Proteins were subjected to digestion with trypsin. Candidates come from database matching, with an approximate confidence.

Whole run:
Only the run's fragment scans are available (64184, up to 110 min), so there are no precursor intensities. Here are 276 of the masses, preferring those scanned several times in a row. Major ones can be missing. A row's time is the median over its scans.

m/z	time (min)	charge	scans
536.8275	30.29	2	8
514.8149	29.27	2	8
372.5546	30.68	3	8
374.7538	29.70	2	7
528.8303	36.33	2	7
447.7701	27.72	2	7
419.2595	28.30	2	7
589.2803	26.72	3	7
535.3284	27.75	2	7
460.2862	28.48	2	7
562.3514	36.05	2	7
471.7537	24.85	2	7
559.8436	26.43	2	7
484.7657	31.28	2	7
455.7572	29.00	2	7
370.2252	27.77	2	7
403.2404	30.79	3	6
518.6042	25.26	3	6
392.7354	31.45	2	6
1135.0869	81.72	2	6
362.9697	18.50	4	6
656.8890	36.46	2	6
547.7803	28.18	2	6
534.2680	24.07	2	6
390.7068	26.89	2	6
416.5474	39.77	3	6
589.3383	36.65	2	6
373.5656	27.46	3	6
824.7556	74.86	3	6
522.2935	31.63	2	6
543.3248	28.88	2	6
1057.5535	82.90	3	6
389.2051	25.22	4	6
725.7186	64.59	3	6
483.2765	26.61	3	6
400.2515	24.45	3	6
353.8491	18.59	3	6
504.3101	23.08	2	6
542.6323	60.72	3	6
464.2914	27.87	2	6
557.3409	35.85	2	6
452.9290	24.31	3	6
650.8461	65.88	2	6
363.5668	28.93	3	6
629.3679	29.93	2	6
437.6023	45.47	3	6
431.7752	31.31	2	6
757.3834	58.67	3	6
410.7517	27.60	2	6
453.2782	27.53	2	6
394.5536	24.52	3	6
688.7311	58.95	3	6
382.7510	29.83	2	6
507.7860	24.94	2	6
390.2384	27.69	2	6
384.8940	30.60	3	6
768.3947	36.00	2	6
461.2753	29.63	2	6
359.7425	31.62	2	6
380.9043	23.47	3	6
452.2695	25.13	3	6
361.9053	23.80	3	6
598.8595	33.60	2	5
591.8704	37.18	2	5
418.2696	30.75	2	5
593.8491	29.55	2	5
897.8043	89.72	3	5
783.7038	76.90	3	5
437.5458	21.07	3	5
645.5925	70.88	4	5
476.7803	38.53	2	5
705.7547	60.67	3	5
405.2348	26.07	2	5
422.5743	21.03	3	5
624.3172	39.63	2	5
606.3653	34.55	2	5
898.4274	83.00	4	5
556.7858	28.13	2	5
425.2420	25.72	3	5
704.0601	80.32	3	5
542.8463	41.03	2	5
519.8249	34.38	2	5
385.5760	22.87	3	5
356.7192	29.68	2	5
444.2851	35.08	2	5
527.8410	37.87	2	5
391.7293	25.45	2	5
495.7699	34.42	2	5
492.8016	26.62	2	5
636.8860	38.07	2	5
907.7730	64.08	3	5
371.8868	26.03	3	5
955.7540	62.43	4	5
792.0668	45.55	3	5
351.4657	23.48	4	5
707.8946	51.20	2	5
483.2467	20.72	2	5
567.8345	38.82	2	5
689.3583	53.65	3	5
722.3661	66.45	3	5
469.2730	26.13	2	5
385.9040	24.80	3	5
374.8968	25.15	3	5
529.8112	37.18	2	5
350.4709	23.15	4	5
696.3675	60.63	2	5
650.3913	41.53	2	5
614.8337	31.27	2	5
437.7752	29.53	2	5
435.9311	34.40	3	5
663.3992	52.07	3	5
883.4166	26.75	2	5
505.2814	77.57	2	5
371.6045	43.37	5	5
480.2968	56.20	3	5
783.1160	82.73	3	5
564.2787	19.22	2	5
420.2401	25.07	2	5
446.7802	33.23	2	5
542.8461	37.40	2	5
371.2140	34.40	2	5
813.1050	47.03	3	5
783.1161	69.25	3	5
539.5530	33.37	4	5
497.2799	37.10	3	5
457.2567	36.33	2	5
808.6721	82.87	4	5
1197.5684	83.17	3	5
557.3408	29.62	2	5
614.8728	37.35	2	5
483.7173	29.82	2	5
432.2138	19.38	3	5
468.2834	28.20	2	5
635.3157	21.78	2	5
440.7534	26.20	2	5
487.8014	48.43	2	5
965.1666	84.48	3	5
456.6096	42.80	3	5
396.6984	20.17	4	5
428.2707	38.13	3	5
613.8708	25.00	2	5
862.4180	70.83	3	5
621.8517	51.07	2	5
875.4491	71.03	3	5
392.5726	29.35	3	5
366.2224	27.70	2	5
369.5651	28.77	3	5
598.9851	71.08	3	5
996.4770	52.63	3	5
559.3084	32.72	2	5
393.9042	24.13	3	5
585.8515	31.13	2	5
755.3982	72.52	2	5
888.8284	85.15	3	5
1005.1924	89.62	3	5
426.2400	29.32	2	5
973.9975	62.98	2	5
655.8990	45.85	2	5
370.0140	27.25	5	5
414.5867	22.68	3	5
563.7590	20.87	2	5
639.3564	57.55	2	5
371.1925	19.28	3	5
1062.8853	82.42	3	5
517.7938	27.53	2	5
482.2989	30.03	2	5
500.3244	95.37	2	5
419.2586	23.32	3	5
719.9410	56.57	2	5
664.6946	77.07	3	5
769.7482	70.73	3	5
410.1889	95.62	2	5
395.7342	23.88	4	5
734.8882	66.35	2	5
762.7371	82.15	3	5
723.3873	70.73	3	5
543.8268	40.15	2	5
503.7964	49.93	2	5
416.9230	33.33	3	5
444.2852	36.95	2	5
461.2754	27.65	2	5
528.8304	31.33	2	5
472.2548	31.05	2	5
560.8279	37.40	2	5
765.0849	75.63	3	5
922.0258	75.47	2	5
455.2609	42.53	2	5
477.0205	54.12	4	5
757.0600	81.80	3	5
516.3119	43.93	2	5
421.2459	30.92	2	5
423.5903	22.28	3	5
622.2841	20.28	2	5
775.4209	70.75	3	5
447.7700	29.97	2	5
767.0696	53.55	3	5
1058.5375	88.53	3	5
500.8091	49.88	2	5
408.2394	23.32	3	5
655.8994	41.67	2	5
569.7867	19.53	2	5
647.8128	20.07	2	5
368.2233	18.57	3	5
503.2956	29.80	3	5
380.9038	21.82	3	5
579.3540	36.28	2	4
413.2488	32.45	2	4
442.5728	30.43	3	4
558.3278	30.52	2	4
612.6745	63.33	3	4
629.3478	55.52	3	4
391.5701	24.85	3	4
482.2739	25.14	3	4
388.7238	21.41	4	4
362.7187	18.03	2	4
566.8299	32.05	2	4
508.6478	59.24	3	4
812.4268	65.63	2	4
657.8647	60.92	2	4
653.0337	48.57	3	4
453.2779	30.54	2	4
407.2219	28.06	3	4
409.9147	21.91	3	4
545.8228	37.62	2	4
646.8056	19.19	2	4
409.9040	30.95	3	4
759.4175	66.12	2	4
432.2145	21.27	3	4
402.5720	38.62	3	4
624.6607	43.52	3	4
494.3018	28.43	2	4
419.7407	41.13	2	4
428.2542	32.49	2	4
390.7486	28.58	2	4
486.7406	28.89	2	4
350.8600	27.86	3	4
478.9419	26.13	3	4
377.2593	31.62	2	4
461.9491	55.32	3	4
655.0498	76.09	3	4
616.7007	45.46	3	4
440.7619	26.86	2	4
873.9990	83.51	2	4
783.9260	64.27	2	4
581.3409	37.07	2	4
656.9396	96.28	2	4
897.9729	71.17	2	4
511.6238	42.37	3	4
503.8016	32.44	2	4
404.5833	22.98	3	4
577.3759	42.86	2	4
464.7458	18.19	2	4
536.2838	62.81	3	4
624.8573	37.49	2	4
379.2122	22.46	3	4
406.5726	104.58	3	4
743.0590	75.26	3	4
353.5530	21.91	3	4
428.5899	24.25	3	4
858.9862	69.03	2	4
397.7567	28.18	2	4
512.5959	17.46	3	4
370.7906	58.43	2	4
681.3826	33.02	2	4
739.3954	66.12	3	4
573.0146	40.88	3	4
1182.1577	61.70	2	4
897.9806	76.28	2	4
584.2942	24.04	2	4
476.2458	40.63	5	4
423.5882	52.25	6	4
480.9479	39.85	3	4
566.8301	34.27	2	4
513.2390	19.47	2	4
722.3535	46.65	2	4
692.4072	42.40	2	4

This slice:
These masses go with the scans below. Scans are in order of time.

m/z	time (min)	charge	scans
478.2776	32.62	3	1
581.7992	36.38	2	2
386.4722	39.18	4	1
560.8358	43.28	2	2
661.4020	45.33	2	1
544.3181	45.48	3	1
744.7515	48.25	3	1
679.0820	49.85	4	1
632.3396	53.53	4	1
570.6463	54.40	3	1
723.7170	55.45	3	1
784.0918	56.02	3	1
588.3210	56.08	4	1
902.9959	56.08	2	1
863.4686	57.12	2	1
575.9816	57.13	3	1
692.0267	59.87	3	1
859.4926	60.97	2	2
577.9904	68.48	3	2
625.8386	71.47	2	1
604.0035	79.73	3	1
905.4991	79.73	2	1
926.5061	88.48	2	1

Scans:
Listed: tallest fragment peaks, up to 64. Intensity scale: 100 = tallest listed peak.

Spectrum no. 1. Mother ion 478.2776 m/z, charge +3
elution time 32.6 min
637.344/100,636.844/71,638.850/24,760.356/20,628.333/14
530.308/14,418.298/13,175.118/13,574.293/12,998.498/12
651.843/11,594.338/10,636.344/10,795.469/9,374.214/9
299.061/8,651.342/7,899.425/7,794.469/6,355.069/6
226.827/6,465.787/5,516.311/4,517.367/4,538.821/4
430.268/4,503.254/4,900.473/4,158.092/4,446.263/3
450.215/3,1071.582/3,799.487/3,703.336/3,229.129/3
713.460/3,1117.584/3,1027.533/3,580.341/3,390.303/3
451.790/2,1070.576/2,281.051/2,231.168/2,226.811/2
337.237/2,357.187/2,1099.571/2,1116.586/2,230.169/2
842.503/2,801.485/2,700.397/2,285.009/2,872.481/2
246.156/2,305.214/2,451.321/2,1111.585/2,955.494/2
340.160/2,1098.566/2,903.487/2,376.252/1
Best candidate: [TMTpro]-IVRGEAEQAR
Certainty: high, 99%
Not ruled out: none found
Fragment assignments: 158.092: y1-NH3, 175.118: y1, 229.129: y2-NH3, 246.156: y2, 305.214: cleaved tag, 337.237: b3²⁺, 357.187: y3-NH3, 374.214: y3, 390.303: a1, 418.298: b1, 430.268: b5²⁺, 450.215: y8-NH3²⁺, 465.787: b6²⁺, 503.254: y4, 517.367: b2, 530.308: b7²⁺, 574.293: y5, 594.338: b8²⁺, 703.336: y6, 713.460: b4-NH3, 760.356: y7, 842.503: b5-NH3, 899.425: y8-NH3, 998.498: y9-NH3

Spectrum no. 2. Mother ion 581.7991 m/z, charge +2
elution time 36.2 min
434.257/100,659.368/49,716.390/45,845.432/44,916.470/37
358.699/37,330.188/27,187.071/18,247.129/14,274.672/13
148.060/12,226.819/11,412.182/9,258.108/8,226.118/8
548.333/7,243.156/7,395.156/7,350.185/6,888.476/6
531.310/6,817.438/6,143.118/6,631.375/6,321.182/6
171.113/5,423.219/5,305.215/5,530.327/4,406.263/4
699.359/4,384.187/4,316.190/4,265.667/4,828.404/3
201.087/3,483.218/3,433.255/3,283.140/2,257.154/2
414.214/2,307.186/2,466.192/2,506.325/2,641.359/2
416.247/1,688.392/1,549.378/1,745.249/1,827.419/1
Best candidate: [TMTpro]-EPQGEAVE
Certainty: high, 99%
Not ruled out: none found
Fragment assignments: 143.118: internal-AV-CO, 148.060: y1, 171.113: internal-AV, 187.071: internal-GE, 201.087: internal-EA, 226.118: internal-PQ, 247.129: y2, 258.108: internal-GEA, 283.140: internal-PQG, 305.215: cleaved tag, 406.263: a1, 412.182: internal-PQGE, 434.257: b1, 483.218: internal-PQGEA, 531.310: b2, 631.375: a3, 641.359: b3-H2O, 659.368: b3, 688.392: a4, 699.359: b4-NH3, 716.390: b4, 817.438: a5, 827.419: b5-H2O, 828.404: b5-NH3, 845.432: b5, 888.476: a6, 916.470: b6

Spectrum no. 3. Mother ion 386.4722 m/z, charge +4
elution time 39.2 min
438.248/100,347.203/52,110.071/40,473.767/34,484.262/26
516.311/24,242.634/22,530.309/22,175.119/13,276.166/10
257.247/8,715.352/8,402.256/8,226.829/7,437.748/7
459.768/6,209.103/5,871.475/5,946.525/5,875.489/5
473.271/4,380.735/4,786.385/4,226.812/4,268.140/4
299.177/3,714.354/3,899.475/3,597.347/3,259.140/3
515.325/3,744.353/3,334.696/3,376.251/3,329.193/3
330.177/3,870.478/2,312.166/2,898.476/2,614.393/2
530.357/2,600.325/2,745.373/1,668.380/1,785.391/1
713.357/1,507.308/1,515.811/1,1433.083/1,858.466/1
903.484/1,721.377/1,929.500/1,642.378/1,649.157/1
Best candidate: [TMTpro]-ARVEDALHATR
Certainty: high, 99%
Not ruled out: none found
Fragment assignments: 110.071: imm. H, 175.119: y1, 209.103: internal-HA, 242.634: y4²⁺, 259.140: y2-NH3, 276.166: y2, 299.177: y5²⁺, 329.193: y3-H2O, 330.177: y3-NH3, 334.696: y6²⁺, 347.203: y3, 376.251: b1, 380.735: b4²⁺, 438.248: b5²⁺, 473.767: b6²⁺, 484.262: y4, 515.325: b2-NH3, 530.309: b7²⁺, 597.347: y5, 614.393: b3-NH3, 668.380: y6, 858.466: b5-NH3, 875.489: b5, 929.500: b6-NH3, 946.525: b6

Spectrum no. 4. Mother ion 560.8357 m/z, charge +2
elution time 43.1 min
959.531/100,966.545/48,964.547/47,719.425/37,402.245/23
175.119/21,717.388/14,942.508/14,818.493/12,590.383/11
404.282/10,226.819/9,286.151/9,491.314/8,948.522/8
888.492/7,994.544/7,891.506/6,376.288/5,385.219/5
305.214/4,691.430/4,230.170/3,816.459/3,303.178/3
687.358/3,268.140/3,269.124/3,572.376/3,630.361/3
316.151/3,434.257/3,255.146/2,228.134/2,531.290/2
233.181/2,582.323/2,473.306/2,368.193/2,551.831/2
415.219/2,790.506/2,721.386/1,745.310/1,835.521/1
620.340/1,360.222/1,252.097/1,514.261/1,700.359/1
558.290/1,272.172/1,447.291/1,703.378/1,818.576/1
Best candidate: [TMTpro]-VSVEVQR
Certainty: high, 99%
Not ruled out: none found
Fragment assignments: 175.119: y1, 286.151: y2-NH3, 303.178: y2, 305.214: cleaved tag, 316.151: internal-SVE, 376.288: a1, 385.219: y3-NH3, 402.245: y3, 404.282: b1, 415.219: internal-SVEV, 473.306: b2-H2O, 491.314: b2, 514.261: y4-NH3, 531.290: y4, 551.831: p-H2O²⁺, 572.376: b3-H2O, 590.383: b3, 630.361: y5, 691.430: a4, 700.359: y6-NH3, 717.388: y6, 719.425: b4, 818.493: b5

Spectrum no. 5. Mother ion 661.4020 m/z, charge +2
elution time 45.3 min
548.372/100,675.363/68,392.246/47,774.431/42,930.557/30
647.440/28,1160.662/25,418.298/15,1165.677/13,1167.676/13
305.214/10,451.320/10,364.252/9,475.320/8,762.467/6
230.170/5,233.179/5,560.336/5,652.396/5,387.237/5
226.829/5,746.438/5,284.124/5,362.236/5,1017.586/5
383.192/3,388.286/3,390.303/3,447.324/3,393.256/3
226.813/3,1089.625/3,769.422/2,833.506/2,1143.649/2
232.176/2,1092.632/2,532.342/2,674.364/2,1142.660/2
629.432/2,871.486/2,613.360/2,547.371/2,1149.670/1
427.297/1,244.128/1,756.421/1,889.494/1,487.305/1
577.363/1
Best candidate: [TMTpro]-SPADVPK[TMTpro]
Certainty: high, 99%
Not ruled out: none found
Fragment assignments: 284.124: internal-PAD, 305.214: cleaved tag, 364.252: a1, 383.192: internal-PADV, 392.246: b1, 451.320: y1, 532.342: a3, 548.372: y2, 560.336: b3, 629.432: y3-H2O, 647.440: y3, 652.396: p-H2O²⁺, 675.363: b4, 746.438: a5, 756.421: b5-H2O, 762.467: y4, 774.431: b5, 833.506: y5, 871.486: b6, 930.557: y6

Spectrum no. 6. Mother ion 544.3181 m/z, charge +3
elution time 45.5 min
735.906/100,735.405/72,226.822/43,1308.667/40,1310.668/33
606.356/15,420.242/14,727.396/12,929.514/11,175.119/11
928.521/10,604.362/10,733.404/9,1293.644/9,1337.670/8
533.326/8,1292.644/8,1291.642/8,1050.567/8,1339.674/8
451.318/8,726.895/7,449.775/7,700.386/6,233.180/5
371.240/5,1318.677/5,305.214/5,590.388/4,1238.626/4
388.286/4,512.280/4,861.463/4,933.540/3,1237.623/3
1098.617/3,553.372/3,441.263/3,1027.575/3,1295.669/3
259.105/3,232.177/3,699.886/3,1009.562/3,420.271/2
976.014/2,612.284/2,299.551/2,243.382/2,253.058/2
Best candidate: [TMTpro]-DIAEQYK[TMTpro]R
Certainty: high, 99%
Not ruled out: none found
Fragment assignments: 175.119: y1, 305.214: cleaved tag, 420.242: b1, 441.263: y4-NH3²⁺, 449.775: y4²⁺, 533.326: b2, 590.388: y2-NH3, 604.362: b3, 606.356: y7²⁺, 733.404: b4, 861.463: b5, 1098.617: y6

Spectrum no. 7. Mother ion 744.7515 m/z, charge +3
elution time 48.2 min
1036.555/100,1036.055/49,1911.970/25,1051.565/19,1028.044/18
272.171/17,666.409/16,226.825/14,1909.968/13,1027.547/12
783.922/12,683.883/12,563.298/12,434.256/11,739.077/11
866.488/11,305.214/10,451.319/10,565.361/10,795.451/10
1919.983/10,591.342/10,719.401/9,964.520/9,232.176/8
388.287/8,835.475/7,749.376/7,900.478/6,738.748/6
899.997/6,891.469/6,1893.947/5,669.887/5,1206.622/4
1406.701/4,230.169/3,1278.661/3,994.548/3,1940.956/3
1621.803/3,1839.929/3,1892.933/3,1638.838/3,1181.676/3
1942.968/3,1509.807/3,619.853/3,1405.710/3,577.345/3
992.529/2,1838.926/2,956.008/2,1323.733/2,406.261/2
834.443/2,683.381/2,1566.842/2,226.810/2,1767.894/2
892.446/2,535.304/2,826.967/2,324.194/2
Best candidate: [TMTpro]-EEWK[TMTpro]GQAETNK[TMTpro]
Certainty: high, 99%
Not ruled out: none found
Fragment assignments: 305.214: cleaved tag, 406.261: a1, 434.256: b1, 451.319: y1, 535.304: a2, 563.298: b2, 565.361: y2, 591.342: b4²⁺, 619.853: b5²⁺, 666.409: y3, 683.883: b6²⁺, 719.401: b7²⁺, 738.748: p-H2O³⁺, 739.077: p-NH3³⁺, 749.376: b3, 783.922: b8²⁺, 795.451: y4, 826.967: y9-NH3²⁺, 834.443: b9²⁺, 835.475: y9²⁺, 866.488: y5, 891.469: b10²⁺, 899.997: y10²⁺, 994.548: y6, 1051.565: y7, 1181.676: b4, 1566.842: b8

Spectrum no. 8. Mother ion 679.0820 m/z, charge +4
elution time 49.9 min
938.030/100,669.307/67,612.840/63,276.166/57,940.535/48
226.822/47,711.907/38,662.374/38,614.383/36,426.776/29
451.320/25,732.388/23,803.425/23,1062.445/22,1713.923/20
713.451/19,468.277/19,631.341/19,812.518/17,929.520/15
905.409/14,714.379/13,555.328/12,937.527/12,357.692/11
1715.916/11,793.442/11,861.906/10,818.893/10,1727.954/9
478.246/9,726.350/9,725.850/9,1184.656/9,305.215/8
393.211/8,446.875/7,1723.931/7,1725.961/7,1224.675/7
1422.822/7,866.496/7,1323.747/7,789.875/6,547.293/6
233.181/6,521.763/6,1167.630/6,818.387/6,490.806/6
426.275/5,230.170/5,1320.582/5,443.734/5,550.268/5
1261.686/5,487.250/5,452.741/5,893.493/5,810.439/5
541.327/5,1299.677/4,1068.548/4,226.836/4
Best candidate: [TMTpro]-YYTATSSGQLPSGSSPYDRDTR
Certainty: high, 99%
Not ruled out: none found
Fragment assignments: 276.166: y2, 305.215: cleaved tag, 468.277: b1, 547.293: y4, 631.341: b2, 669.307: y12²⁺, 714.379: b3-H2O, 725.850: y13²⁺, 726.350: y13²⁺ iso1, 732.388: b3, 789.875: y14²⁺, 803.425: b4, 818.387: y15²⁺, 818.893: y15²⁺ iso1, 861.906: y16²⁺, 1320.582: y12-NH3
Looks chimeric with: [TMTpro]-K[TMTpro]DQEDVVYK[TMTpro] [z=3] - 451.320: y1, 614.383: y2, 713.451: y3, 812.518: y4, 1224.675: b5, 1299.677: y8, 1323.747: b6

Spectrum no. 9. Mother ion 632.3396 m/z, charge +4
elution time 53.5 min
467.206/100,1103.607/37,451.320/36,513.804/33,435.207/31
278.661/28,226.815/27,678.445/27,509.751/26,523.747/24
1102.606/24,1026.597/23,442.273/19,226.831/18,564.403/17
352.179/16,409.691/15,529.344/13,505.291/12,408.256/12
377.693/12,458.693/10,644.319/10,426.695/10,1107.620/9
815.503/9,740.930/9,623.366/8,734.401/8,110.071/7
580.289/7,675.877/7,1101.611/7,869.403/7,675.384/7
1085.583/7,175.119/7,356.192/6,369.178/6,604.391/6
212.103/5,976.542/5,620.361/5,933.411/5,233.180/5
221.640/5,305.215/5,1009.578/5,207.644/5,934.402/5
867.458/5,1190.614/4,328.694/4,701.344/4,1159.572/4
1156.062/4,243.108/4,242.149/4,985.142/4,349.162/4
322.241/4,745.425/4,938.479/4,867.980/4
Best candidate: [TMTpro]-HNM[Oxidation]DDILQNVPNHNIK[TMTpro]
Certainty: high, 99%
Not ruled out: none found
Fragment assignments: 110.071: imm. H, 212.103: internal-PN, 221.640: b1²⁺, 242.149: internal-LQ, 243.108: internal-QN, 278.661: b2²⁺, 305.215: cleaved tag, 349.162: internal-PNH, 352.179: b3²⁺, 356.192: internal-LQN, 408.256: y4²⁺, 409.691: b4²⁺, 442.273: b1, 451.320: y1, 458.693: b5-NH3²⁺, 467.206: b5²⁺, 505.291: y6-NH3²⁺, 513.804: y6²⁺, 523.747: b6²⁺, 564.403: y2, 580.289: b7²⁺, 620.361: y8²⁺, 644.319: b8²⁺, 675.877: y9-NH3²⁺, 678.445: y3, 701.344: b9²⁺, 740.930: y10²⁺, 815.503: y4, 869.403: b5-CH4SO, 933.411: b5, 1009.578: y6-NH3, 1026.597: y6, 1159.572: b7

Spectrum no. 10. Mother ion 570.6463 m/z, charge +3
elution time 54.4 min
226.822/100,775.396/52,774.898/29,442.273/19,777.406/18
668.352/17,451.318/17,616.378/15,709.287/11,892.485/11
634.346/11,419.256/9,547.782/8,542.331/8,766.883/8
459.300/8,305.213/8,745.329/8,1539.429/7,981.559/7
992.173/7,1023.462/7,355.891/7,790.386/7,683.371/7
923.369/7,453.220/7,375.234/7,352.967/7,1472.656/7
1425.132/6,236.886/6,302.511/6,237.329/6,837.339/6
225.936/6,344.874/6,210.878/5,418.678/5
Best candidate: [TMTpro]-NNERFELQLSR
Certainty: fairly high, 90%
Not ruled out: none found
Fragment assignments: 305.213: cleaved tag, 375.234: y3, 419.256: b1, 547.782: b6²⁺, 616.378: y5, 634.346: a3, 668.352: b8²⁺, 892.485: y7

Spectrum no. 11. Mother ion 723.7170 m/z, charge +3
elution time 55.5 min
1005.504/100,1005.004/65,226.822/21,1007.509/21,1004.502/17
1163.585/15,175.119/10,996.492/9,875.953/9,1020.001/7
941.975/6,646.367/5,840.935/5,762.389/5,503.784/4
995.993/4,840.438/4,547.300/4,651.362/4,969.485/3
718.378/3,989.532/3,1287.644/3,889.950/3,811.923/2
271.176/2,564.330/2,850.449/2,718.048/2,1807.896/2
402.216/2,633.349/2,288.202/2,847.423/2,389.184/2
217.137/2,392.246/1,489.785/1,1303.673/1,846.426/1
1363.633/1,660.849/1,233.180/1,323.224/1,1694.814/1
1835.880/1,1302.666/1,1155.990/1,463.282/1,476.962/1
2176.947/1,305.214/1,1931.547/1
Best candidate: [TMTpro]-SATSAQRPYQEVGAMIR
Certainty: high, 99%
Not ruled out: none found
Fragment assignments: 175.119: y1, 271.176: y2-NH3, 288.202: y2, 305.214: cleaved tag, 389.184: internal-PYQ, 392.246: b1, 402.216: y3-NH3, 463.282: b2, 503.784: b7²⁺, 547.300: y5, 564.330: b3, 633.349: b4-H2O, 646.367: y6, 651.362: b4, 718.048: p-NH3³⁺, 718.378: p-NH3³⁺ iso1, 762.389: b11²⁺, 811.923: b12²⁺, 840.438: b13²⁺, 840.935: b13²⁺ iso1, 850.449: b6, 875.953: b14²⁺, 989.532: b7-NH3, 1163.585: y10, 1302.666: y11-NH3, 1303.673: y11-NH3 iso1

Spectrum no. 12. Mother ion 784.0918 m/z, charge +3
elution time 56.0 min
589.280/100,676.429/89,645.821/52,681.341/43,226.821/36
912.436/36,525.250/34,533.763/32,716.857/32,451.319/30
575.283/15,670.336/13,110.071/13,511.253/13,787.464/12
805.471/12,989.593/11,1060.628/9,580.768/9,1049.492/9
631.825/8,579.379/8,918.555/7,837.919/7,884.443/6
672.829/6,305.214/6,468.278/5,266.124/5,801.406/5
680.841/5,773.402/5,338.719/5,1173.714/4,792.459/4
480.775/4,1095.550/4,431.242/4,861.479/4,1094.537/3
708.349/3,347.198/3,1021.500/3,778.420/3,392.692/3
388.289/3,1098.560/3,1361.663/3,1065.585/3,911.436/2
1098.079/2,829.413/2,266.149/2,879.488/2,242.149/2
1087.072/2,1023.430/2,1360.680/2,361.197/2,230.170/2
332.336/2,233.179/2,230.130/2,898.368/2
Best candidate: [TMTpro]-YSDNQHQLAALEPQK[TMTpro]
Certainty: high, 99%
Not ruled out: none found
Fragment assignments: 110.071: imm. H, 242.149: internal-QL, 266.124: internal-QH, 305.214: cleaved tag, 338.719: y3²⁺, 451.319: y1, 468.278: b1, 525.250: b6²⁺, 579.379: y2, 580.768: b7-NH3²⁺, 589.280: b7²⁺, 645.821: b8²⁺, 670.336: b3, 672.829: b9-NH3²⁺, 676.429: y3, 681.341: b9²⁺, 708.349: b10-NH3²⁺, 716.857: b10²⁺, 773.402: b11²⁺, 778.420: p-NH3³⁺, 787.464: y4-H2O, 805.471: y4, 829.413: b12-NH3²⁺, 837.919: b12²⁺, 884.443: a5, 912.436: b5, 918.555: y5, 989.593: y6, 1021.500: a6, 1049.492: b6, 1060.628: y7, 1173.714: y8, 1361.663: b9

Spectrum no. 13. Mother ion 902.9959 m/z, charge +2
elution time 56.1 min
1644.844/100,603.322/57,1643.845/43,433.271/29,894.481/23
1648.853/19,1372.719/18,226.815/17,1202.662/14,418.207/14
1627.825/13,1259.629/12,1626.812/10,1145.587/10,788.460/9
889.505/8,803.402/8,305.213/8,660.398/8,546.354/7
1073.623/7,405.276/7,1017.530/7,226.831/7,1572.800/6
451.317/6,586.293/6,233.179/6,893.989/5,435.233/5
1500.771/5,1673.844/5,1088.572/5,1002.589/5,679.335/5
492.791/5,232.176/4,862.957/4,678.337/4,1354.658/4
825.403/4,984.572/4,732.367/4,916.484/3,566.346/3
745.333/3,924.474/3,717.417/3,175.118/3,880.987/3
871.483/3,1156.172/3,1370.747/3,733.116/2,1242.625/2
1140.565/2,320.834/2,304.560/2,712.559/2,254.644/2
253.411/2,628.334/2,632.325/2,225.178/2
Best candidate: [TMTpro]-QLNGATIAEPAPYR
Certainty: high, 99%
Not ruled out: none found
Fragment assignments: 175.118: y1, 305.213: cleaved tag, 405.276: a1, 418.207: y3-NH3, 433.271: b1, 435.233: y3, 546.354: b2, 586.293: y5-NH3, 603.322: y5, 660.398: b3, 717.417: b4, 732.367: y6, 788.460: b5, 803.402: y7, 871.483: b6-H2O, 889.505: b6, 893.989: p-H2O²⁺, 894.481: p-NH3²⁺, 916.484: y8, 984.572: b7-H2O, 1002.589: b7, 1017.530: y9, 1073.623: b8, 1088.572: y10, 1145.587: y11, 1202.662: b9, 1259.629: y12, 1370.747: b11, 1372.719: y13

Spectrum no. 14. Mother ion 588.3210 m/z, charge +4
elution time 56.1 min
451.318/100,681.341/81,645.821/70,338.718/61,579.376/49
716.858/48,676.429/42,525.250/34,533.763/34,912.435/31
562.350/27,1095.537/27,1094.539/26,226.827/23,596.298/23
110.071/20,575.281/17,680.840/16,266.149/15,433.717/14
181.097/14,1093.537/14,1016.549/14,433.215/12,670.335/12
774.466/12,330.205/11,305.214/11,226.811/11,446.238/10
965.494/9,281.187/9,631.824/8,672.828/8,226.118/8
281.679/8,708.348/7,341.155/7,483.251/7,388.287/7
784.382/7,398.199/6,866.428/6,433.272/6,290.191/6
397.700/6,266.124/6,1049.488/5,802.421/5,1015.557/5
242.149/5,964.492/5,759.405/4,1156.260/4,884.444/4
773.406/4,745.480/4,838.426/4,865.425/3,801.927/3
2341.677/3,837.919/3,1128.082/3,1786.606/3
The same neutral mass as scan 12, at another charge and at about the same time. The peaks in common include scan 12's b9²⁺, b10²⁺, b11²⁺, b12²⁺, y1, y2, y3 and y3²⁺.
Best candidate: [TMTpro]-YSDNQHQLAALEPQK[TMTpro]
Certainty: high, 99%
Not ruled out: none found
Fragment assignments: 110.071: imm. H, 226.118: internal-PQ, 242.149: internal-QL, 266.124: internal-QH, 281.679: y2-NH3²⁺, 290.191: y2²⁺, 305.214: cleaved tag, 330.205: y3-NH3²⁺, 338.718: y3²⁺, 451.318: y1, 525.250: b6²⁺, 562.350: y2-NH3, 579.376: y2, 645.821: b8²⁺, 670.335: b3, 672.828: b9-NH3²⁺, 676.429: y3, 681.341: b9²⁺, 708.348: b10-NH3²⁺, 716.858: b10²⁺, 773.406: b11²⁺, 784.382: b4, 837.919: b12²⁺, 838.426: b12²⁺ iso1, 884.444: a5, 912.435: b5, 1049.488: b6

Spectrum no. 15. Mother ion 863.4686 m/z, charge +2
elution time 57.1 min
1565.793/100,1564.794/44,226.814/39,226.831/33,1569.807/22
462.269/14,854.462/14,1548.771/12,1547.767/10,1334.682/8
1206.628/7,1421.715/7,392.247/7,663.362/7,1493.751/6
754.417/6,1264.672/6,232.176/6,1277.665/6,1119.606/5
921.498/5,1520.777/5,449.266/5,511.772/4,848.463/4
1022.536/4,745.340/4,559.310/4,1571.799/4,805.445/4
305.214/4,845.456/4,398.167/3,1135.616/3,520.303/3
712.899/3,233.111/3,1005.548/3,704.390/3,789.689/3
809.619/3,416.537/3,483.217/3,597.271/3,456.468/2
Best candidate: [TMTpro]-SGASNSLTLESSLR
Certainty: high, 99%
Not ruled out: none found
Fragment assignments: 305.214: cleaved tag, 392.247: b1, 449.266: b2, 462.269: y4, 520.303: b3, 704.390: y6, 805.445: y7, 854.462: p-H2O²⁺, 921.498: b7, 1005.548: y9, 1022.536: b8, 1119.606: y10, 1135.616: b9, 1206.628: y11, 1264.672: b10, 1277.665: y12, 1334.682: y13, 1421.715: b12-NH3

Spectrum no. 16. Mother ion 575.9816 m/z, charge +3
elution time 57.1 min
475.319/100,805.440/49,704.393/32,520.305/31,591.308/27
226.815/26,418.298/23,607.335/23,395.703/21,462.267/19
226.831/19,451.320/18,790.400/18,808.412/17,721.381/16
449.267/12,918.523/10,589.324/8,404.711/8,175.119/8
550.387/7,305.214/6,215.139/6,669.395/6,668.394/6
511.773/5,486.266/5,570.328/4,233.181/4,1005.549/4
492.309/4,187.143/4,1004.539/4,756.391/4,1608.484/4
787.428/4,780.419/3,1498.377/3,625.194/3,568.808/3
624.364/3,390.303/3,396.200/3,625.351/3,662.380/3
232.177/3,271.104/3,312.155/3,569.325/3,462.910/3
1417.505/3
Same neutral mass as scan 15, at another charge and at about the same time. The peaks in common include scan 15's b2, b3, y4, y6, y7 and y9.
Best candidate: [TMTpro]-SGASNSLTLESSLR
Certainty: high, 99%
Not ruled out: none found
Fragment assignments: 175.119: y1, 187.143: internal-LT-CO, 215.139: internal-LT, 305.214: cleaved tag, 449.267: b2, 462.267: y4, 492.309: a3, 520.305: b3, 589.324: b4-H2O, 591.308: y5, 607.335: b4, 704.393: y6, 721.381: b5, 780.419: a6, 787.428: y7-H2O, 790.400: b6-H2O, 805.440: y7, 808.412: b6, 918.523: y8, 1004.539: b8-H2O, 1005.549: y9

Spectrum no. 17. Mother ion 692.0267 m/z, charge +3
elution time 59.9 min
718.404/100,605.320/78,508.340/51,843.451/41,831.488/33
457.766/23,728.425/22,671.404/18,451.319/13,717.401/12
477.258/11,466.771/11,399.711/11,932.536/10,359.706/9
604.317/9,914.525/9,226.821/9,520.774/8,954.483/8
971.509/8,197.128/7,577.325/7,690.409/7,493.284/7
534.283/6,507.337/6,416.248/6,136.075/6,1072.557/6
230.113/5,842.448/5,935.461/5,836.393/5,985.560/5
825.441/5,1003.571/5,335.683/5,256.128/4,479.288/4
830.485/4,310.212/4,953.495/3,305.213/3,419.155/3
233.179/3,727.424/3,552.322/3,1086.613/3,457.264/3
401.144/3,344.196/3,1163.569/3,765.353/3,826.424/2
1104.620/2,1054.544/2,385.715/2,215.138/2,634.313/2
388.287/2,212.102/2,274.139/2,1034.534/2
Best candidate: [TMTpro]-HNNQLEVVAMSGDLSR
Certainty: fairly high, 90%
Not ruled out: none found
Fragment assignments: 305.213: cleaved tag, 335.683: b3²⁺, 399.711: b4²⁺, 520.774: b6²⁺, 634.313: y6, 765.353: y7, 836.393: y8, 935.461: y9, 1034.534: y10, 1163.569: y11
Looks chimeric with: [TMTpro]-GDGAILTATQNGYGK[TMTpro] [z=3] - 451.319: y1, 477.258: b2, 508.340: y2, 534.283: b3, 605.320: b4, 671.404: y3, 718.404: b5, 728.425: y4, 831.488: b6, 932.536: b7, 1003.571: b8, 1104.620: b9

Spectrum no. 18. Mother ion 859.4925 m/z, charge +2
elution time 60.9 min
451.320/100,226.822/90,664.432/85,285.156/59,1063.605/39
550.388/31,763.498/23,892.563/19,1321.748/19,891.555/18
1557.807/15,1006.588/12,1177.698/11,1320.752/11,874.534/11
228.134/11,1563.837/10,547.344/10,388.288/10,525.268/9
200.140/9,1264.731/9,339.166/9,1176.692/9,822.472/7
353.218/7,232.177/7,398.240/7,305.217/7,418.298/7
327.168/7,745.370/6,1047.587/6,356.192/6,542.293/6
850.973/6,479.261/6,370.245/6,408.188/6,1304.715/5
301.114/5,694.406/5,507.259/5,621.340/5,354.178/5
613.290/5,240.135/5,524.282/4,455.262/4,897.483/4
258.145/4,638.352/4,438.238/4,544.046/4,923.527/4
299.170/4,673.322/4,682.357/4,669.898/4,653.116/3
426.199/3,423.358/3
Best candidate: VANLGSLGDQVNVK[TMTpro]
Certainty: high, 99%
Not ruled out: none found
Fragment assignments: 200.140: internal-NL-CO, 228.134: internal-NL, 240.135: internal-LGS-H2O, 258.145: internal-LGS, 285.156: b3, 299.170: internal-ANL, 301.114: internal-GDQ, 305.217: cleaved tag, 356.192: internal-ANLG, 370.245: a4, 398.240: b4, 438.238: b5-NH3, 451.320: y1, 455.262: b5, 524.282: b6-H2O, 525.268: b6-NH3, 542.293: b6, 550.388: y2, 638.352: b7-NH3, 664.432: y3, 763.498: y4, 850.973: p-NH3²⁺, 874.534: y5-NH3, 891.555: y5, 892.563: y5 iso1, 1006.588: y6, 1063.605: y7, 1176.692: y8, 1177.698: y8 iso1, 1320.752: y10

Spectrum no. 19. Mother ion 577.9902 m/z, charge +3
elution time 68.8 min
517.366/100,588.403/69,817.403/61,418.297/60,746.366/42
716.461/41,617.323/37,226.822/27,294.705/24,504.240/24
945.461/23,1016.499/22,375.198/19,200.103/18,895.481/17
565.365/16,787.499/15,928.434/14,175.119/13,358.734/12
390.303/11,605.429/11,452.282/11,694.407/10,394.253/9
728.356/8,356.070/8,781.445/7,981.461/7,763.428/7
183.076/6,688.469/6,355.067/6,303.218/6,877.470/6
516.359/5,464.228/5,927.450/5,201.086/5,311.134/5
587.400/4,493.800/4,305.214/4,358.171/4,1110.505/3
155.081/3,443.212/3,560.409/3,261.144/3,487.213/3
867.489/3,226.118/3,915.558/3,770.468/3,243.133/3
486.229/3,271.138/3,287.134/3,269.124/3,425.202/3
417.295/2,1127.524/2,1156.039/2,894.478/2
Best candidate: [TMTpro]-IVAQAQAEIEAER
Certainty: high, 99%
Not ruled out: none found
Fragment assignments: 175.119: y1, 183.076: internal-AE-H2O, 200.103: internal-AQ, 201.086: internal-AE, 243.133: internal-EI, 271.138: internal-AQA, 287.134: y2-NH3, 305.214: cleaved tag, 358.171: y3-NH3, 375.198: y3, 390.303: a1, 418.297: b1, 443.212: internal-AEIE, 464.228: y8-H2O²⁺, 486.229: y4-H2O, 487.213: y4-NH3, 504.240: y4, 517.366: b2, 560.409: a3, 588.403: b3, 617.323: y5, 688.469: a4, 716.461: b4, 728.356: y6-H2O, 746.366: y6, 770.468: b5-NH3, 787.499: b5, 817.403: y7, 915.558: b6, 927.450: y8-H2O, 928.434: y8-NH3, 945.461: y8, 1016.499: y9, 1127.524: y10-NH3

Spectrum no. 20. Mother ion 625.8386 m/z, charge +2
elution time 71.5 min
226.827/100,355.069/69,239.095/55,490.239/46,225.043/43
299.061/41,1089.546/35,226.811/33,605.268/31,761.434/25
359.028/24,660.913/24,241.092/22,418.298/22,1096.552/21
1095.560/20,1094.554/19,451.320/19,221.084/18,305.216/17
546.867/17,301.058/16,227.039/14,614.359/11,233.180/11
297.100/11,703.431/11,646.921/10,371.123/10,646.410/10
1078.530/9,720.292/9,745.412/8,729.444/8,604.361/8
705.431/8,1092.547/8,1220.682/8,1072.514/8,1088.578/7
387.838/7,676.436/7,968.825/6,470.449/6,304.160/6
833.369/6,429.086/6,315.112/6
Best candidate: [TMTpro]-ILN[Deamidated]DWER
Certainty: high, 99%
Not ruled out: none found
Fragment assignments: 304.160: y2, 305.216: cleaved tag, 418.298: b1, 490.239: y3, 605.268: y4, 646.410: b3, 720.292: y5, 761.434: b4, 833.369: y6

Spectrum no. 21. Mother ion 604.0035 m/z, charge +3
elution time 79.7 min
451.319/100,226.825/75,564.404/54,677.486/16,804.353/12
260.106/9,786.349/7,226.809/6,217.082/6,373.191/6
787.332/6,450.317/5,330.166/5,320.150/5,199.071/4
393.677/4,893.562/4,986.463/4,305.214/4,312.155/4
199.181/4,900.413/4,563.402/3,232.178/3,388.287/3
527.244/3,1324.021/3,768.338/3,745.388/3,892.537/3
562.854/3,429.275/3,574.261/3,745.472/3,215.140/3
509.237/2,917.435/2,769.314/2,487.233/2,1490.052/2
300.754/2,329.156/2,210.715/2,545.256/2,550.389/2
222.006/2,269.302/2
Best candidate: MQLNSTEISELIK[TMTpro]
Certainty: high, 99%
Not ruled out: none found
Fragment assignments: 199.071: internal-SE-H2O, 217.082: internal-SE, 260.106: b2, 305.214: cleaved tag, 312.155: internal-EIS-H2O, 330.166: internal-EIS, 373.191: b3, 451.319: y1, 487.233: b4, 564.404: y2, 574.261: b5, 677.486: y3, 786.349: b7-H2O, 787.332: b7-NH3, 804.353: b7, 893.562: y5, 900.413: b8-NH3, 917.435: b8, 986.463: b9-H2O

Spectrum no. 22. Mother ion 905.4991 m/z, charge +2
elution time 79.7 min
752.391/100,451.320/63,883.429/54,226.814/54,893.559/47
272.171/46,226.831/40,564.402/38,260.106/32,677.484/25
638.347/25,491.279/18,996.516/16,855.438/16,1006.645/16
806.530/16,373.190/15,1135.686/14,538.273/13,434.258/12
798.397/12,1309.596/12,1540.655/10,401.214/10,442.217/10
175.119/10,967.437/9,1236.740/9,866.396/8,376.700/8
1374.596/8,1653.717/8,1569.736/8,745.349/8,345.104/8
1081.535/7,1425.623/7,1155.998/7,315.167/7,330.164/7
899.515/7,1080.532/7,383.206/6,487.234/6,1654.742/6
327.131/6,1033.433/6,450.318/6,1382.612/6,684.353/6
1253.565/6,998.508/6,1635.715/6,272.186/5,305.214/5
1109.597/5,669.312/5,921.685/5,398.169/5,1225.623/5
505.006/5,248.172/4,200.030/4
Same neutral mass as scan 21, at another charge and at about the same time. The peaks in common include scan 21's b2, b3, b4, y1, y2, y3 and y5.
Best candidate: MQLNSTEISELIK[TMTpro]
Certainty: high, 99%
Not ruled out: none found
Fragment assignments: 260.106: b2, 305.214: cleaved tag, 315.167: internal-LNS, 330.164: internal-EIS, 373.190: b3, 451.320: y1, 487.234: b4, 564.402: y2, 677.484: y3, 806.530: y4, 893.559: y5, 1006.645: y6, 1135.686: y7, 1236.740: y8

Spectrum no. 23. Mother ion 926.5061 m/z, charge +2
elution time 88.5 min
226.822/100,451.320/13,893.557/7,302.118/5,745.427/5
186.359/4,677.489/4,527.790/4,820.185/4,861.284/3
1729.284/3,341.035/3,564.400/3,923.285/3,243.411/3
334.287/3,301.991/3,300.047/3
Compared with scan 21, the neutral mass is about 42.01 Da heavier. Shared peaks include that scan's y1, y2, y3 and y5. Moved by the same mass: scan 21's b2 to 302.118.
Best candidate: [Acetyl]-MQLNSTEISELIK[TMTpro]
Certainty: fairly high, 90%
Not ruled out: none found
Fragment assignments: 302.118: b2, 451.320: y1, 564.400: y2, 677.489: y3, 893.557: y5

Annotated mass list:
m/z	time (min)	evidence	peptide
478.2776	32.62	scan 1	[TMTpro]-IVRGEAEQAR
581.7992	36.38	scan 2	[TMTpro]-EPQGEAVE
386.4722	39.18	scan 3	[TMTpro]-ARVEDALHATR
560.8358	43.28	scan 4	[TMTpro]-VSVEVQR
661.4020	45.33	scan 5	[TMTpro]-SPADVPK[TMTpro]
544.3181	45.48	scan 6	[TMTpro]-DIAEQYK[TMTpro]R
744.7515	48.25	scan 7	[TMTpro]-EEWK[TMTpro]GQAETNK[TMTpro]
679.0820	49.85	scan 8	[TMTpro]-YYTATSSGQLPSGSSPYDRDTR
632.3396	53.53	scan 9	[TMTpro]-HNM[Oxidation]DDILQNVPNHNIK[TMTpro]
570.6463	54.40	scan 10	[TMTpro]-NNERFELQLSR
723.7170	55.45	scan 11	[TMTpro]-SATSAQRPYQEVGAMIR
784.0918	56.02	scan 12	[TMTpro]-YSDNQHQLAALEPQK[TMTpro]
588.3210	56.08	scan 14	[TMTpro]-YSDNQHQLAALEPQK[TMTpro]
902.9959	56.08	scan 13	[TMTpro]-QLNGATIAEPAPYR
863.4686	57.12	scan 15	[TMTpro]-SGASNSLTLESSLR
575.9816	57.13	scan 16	[TMTpro]-SGASNSLTLESSLR
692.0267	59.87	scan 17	[TMTpro]-HNNQLEVVAMSGDLSR
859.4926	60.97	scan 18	VANLGSLGDQVNVK[TMTpro]
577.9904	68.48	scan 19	[TMTpro]-IVAQAQAEIEAER
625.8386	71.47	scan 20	[TMTpro]-ILN[Deamidated]DWER
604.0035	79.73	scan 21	MQLNSTEISELIK[TMTpro]
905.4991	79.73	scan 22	MQLNSTEISELIK[TMTpro]
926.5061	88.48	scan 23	[Acetyl]-MQLNSTEISELIK[TMTpro]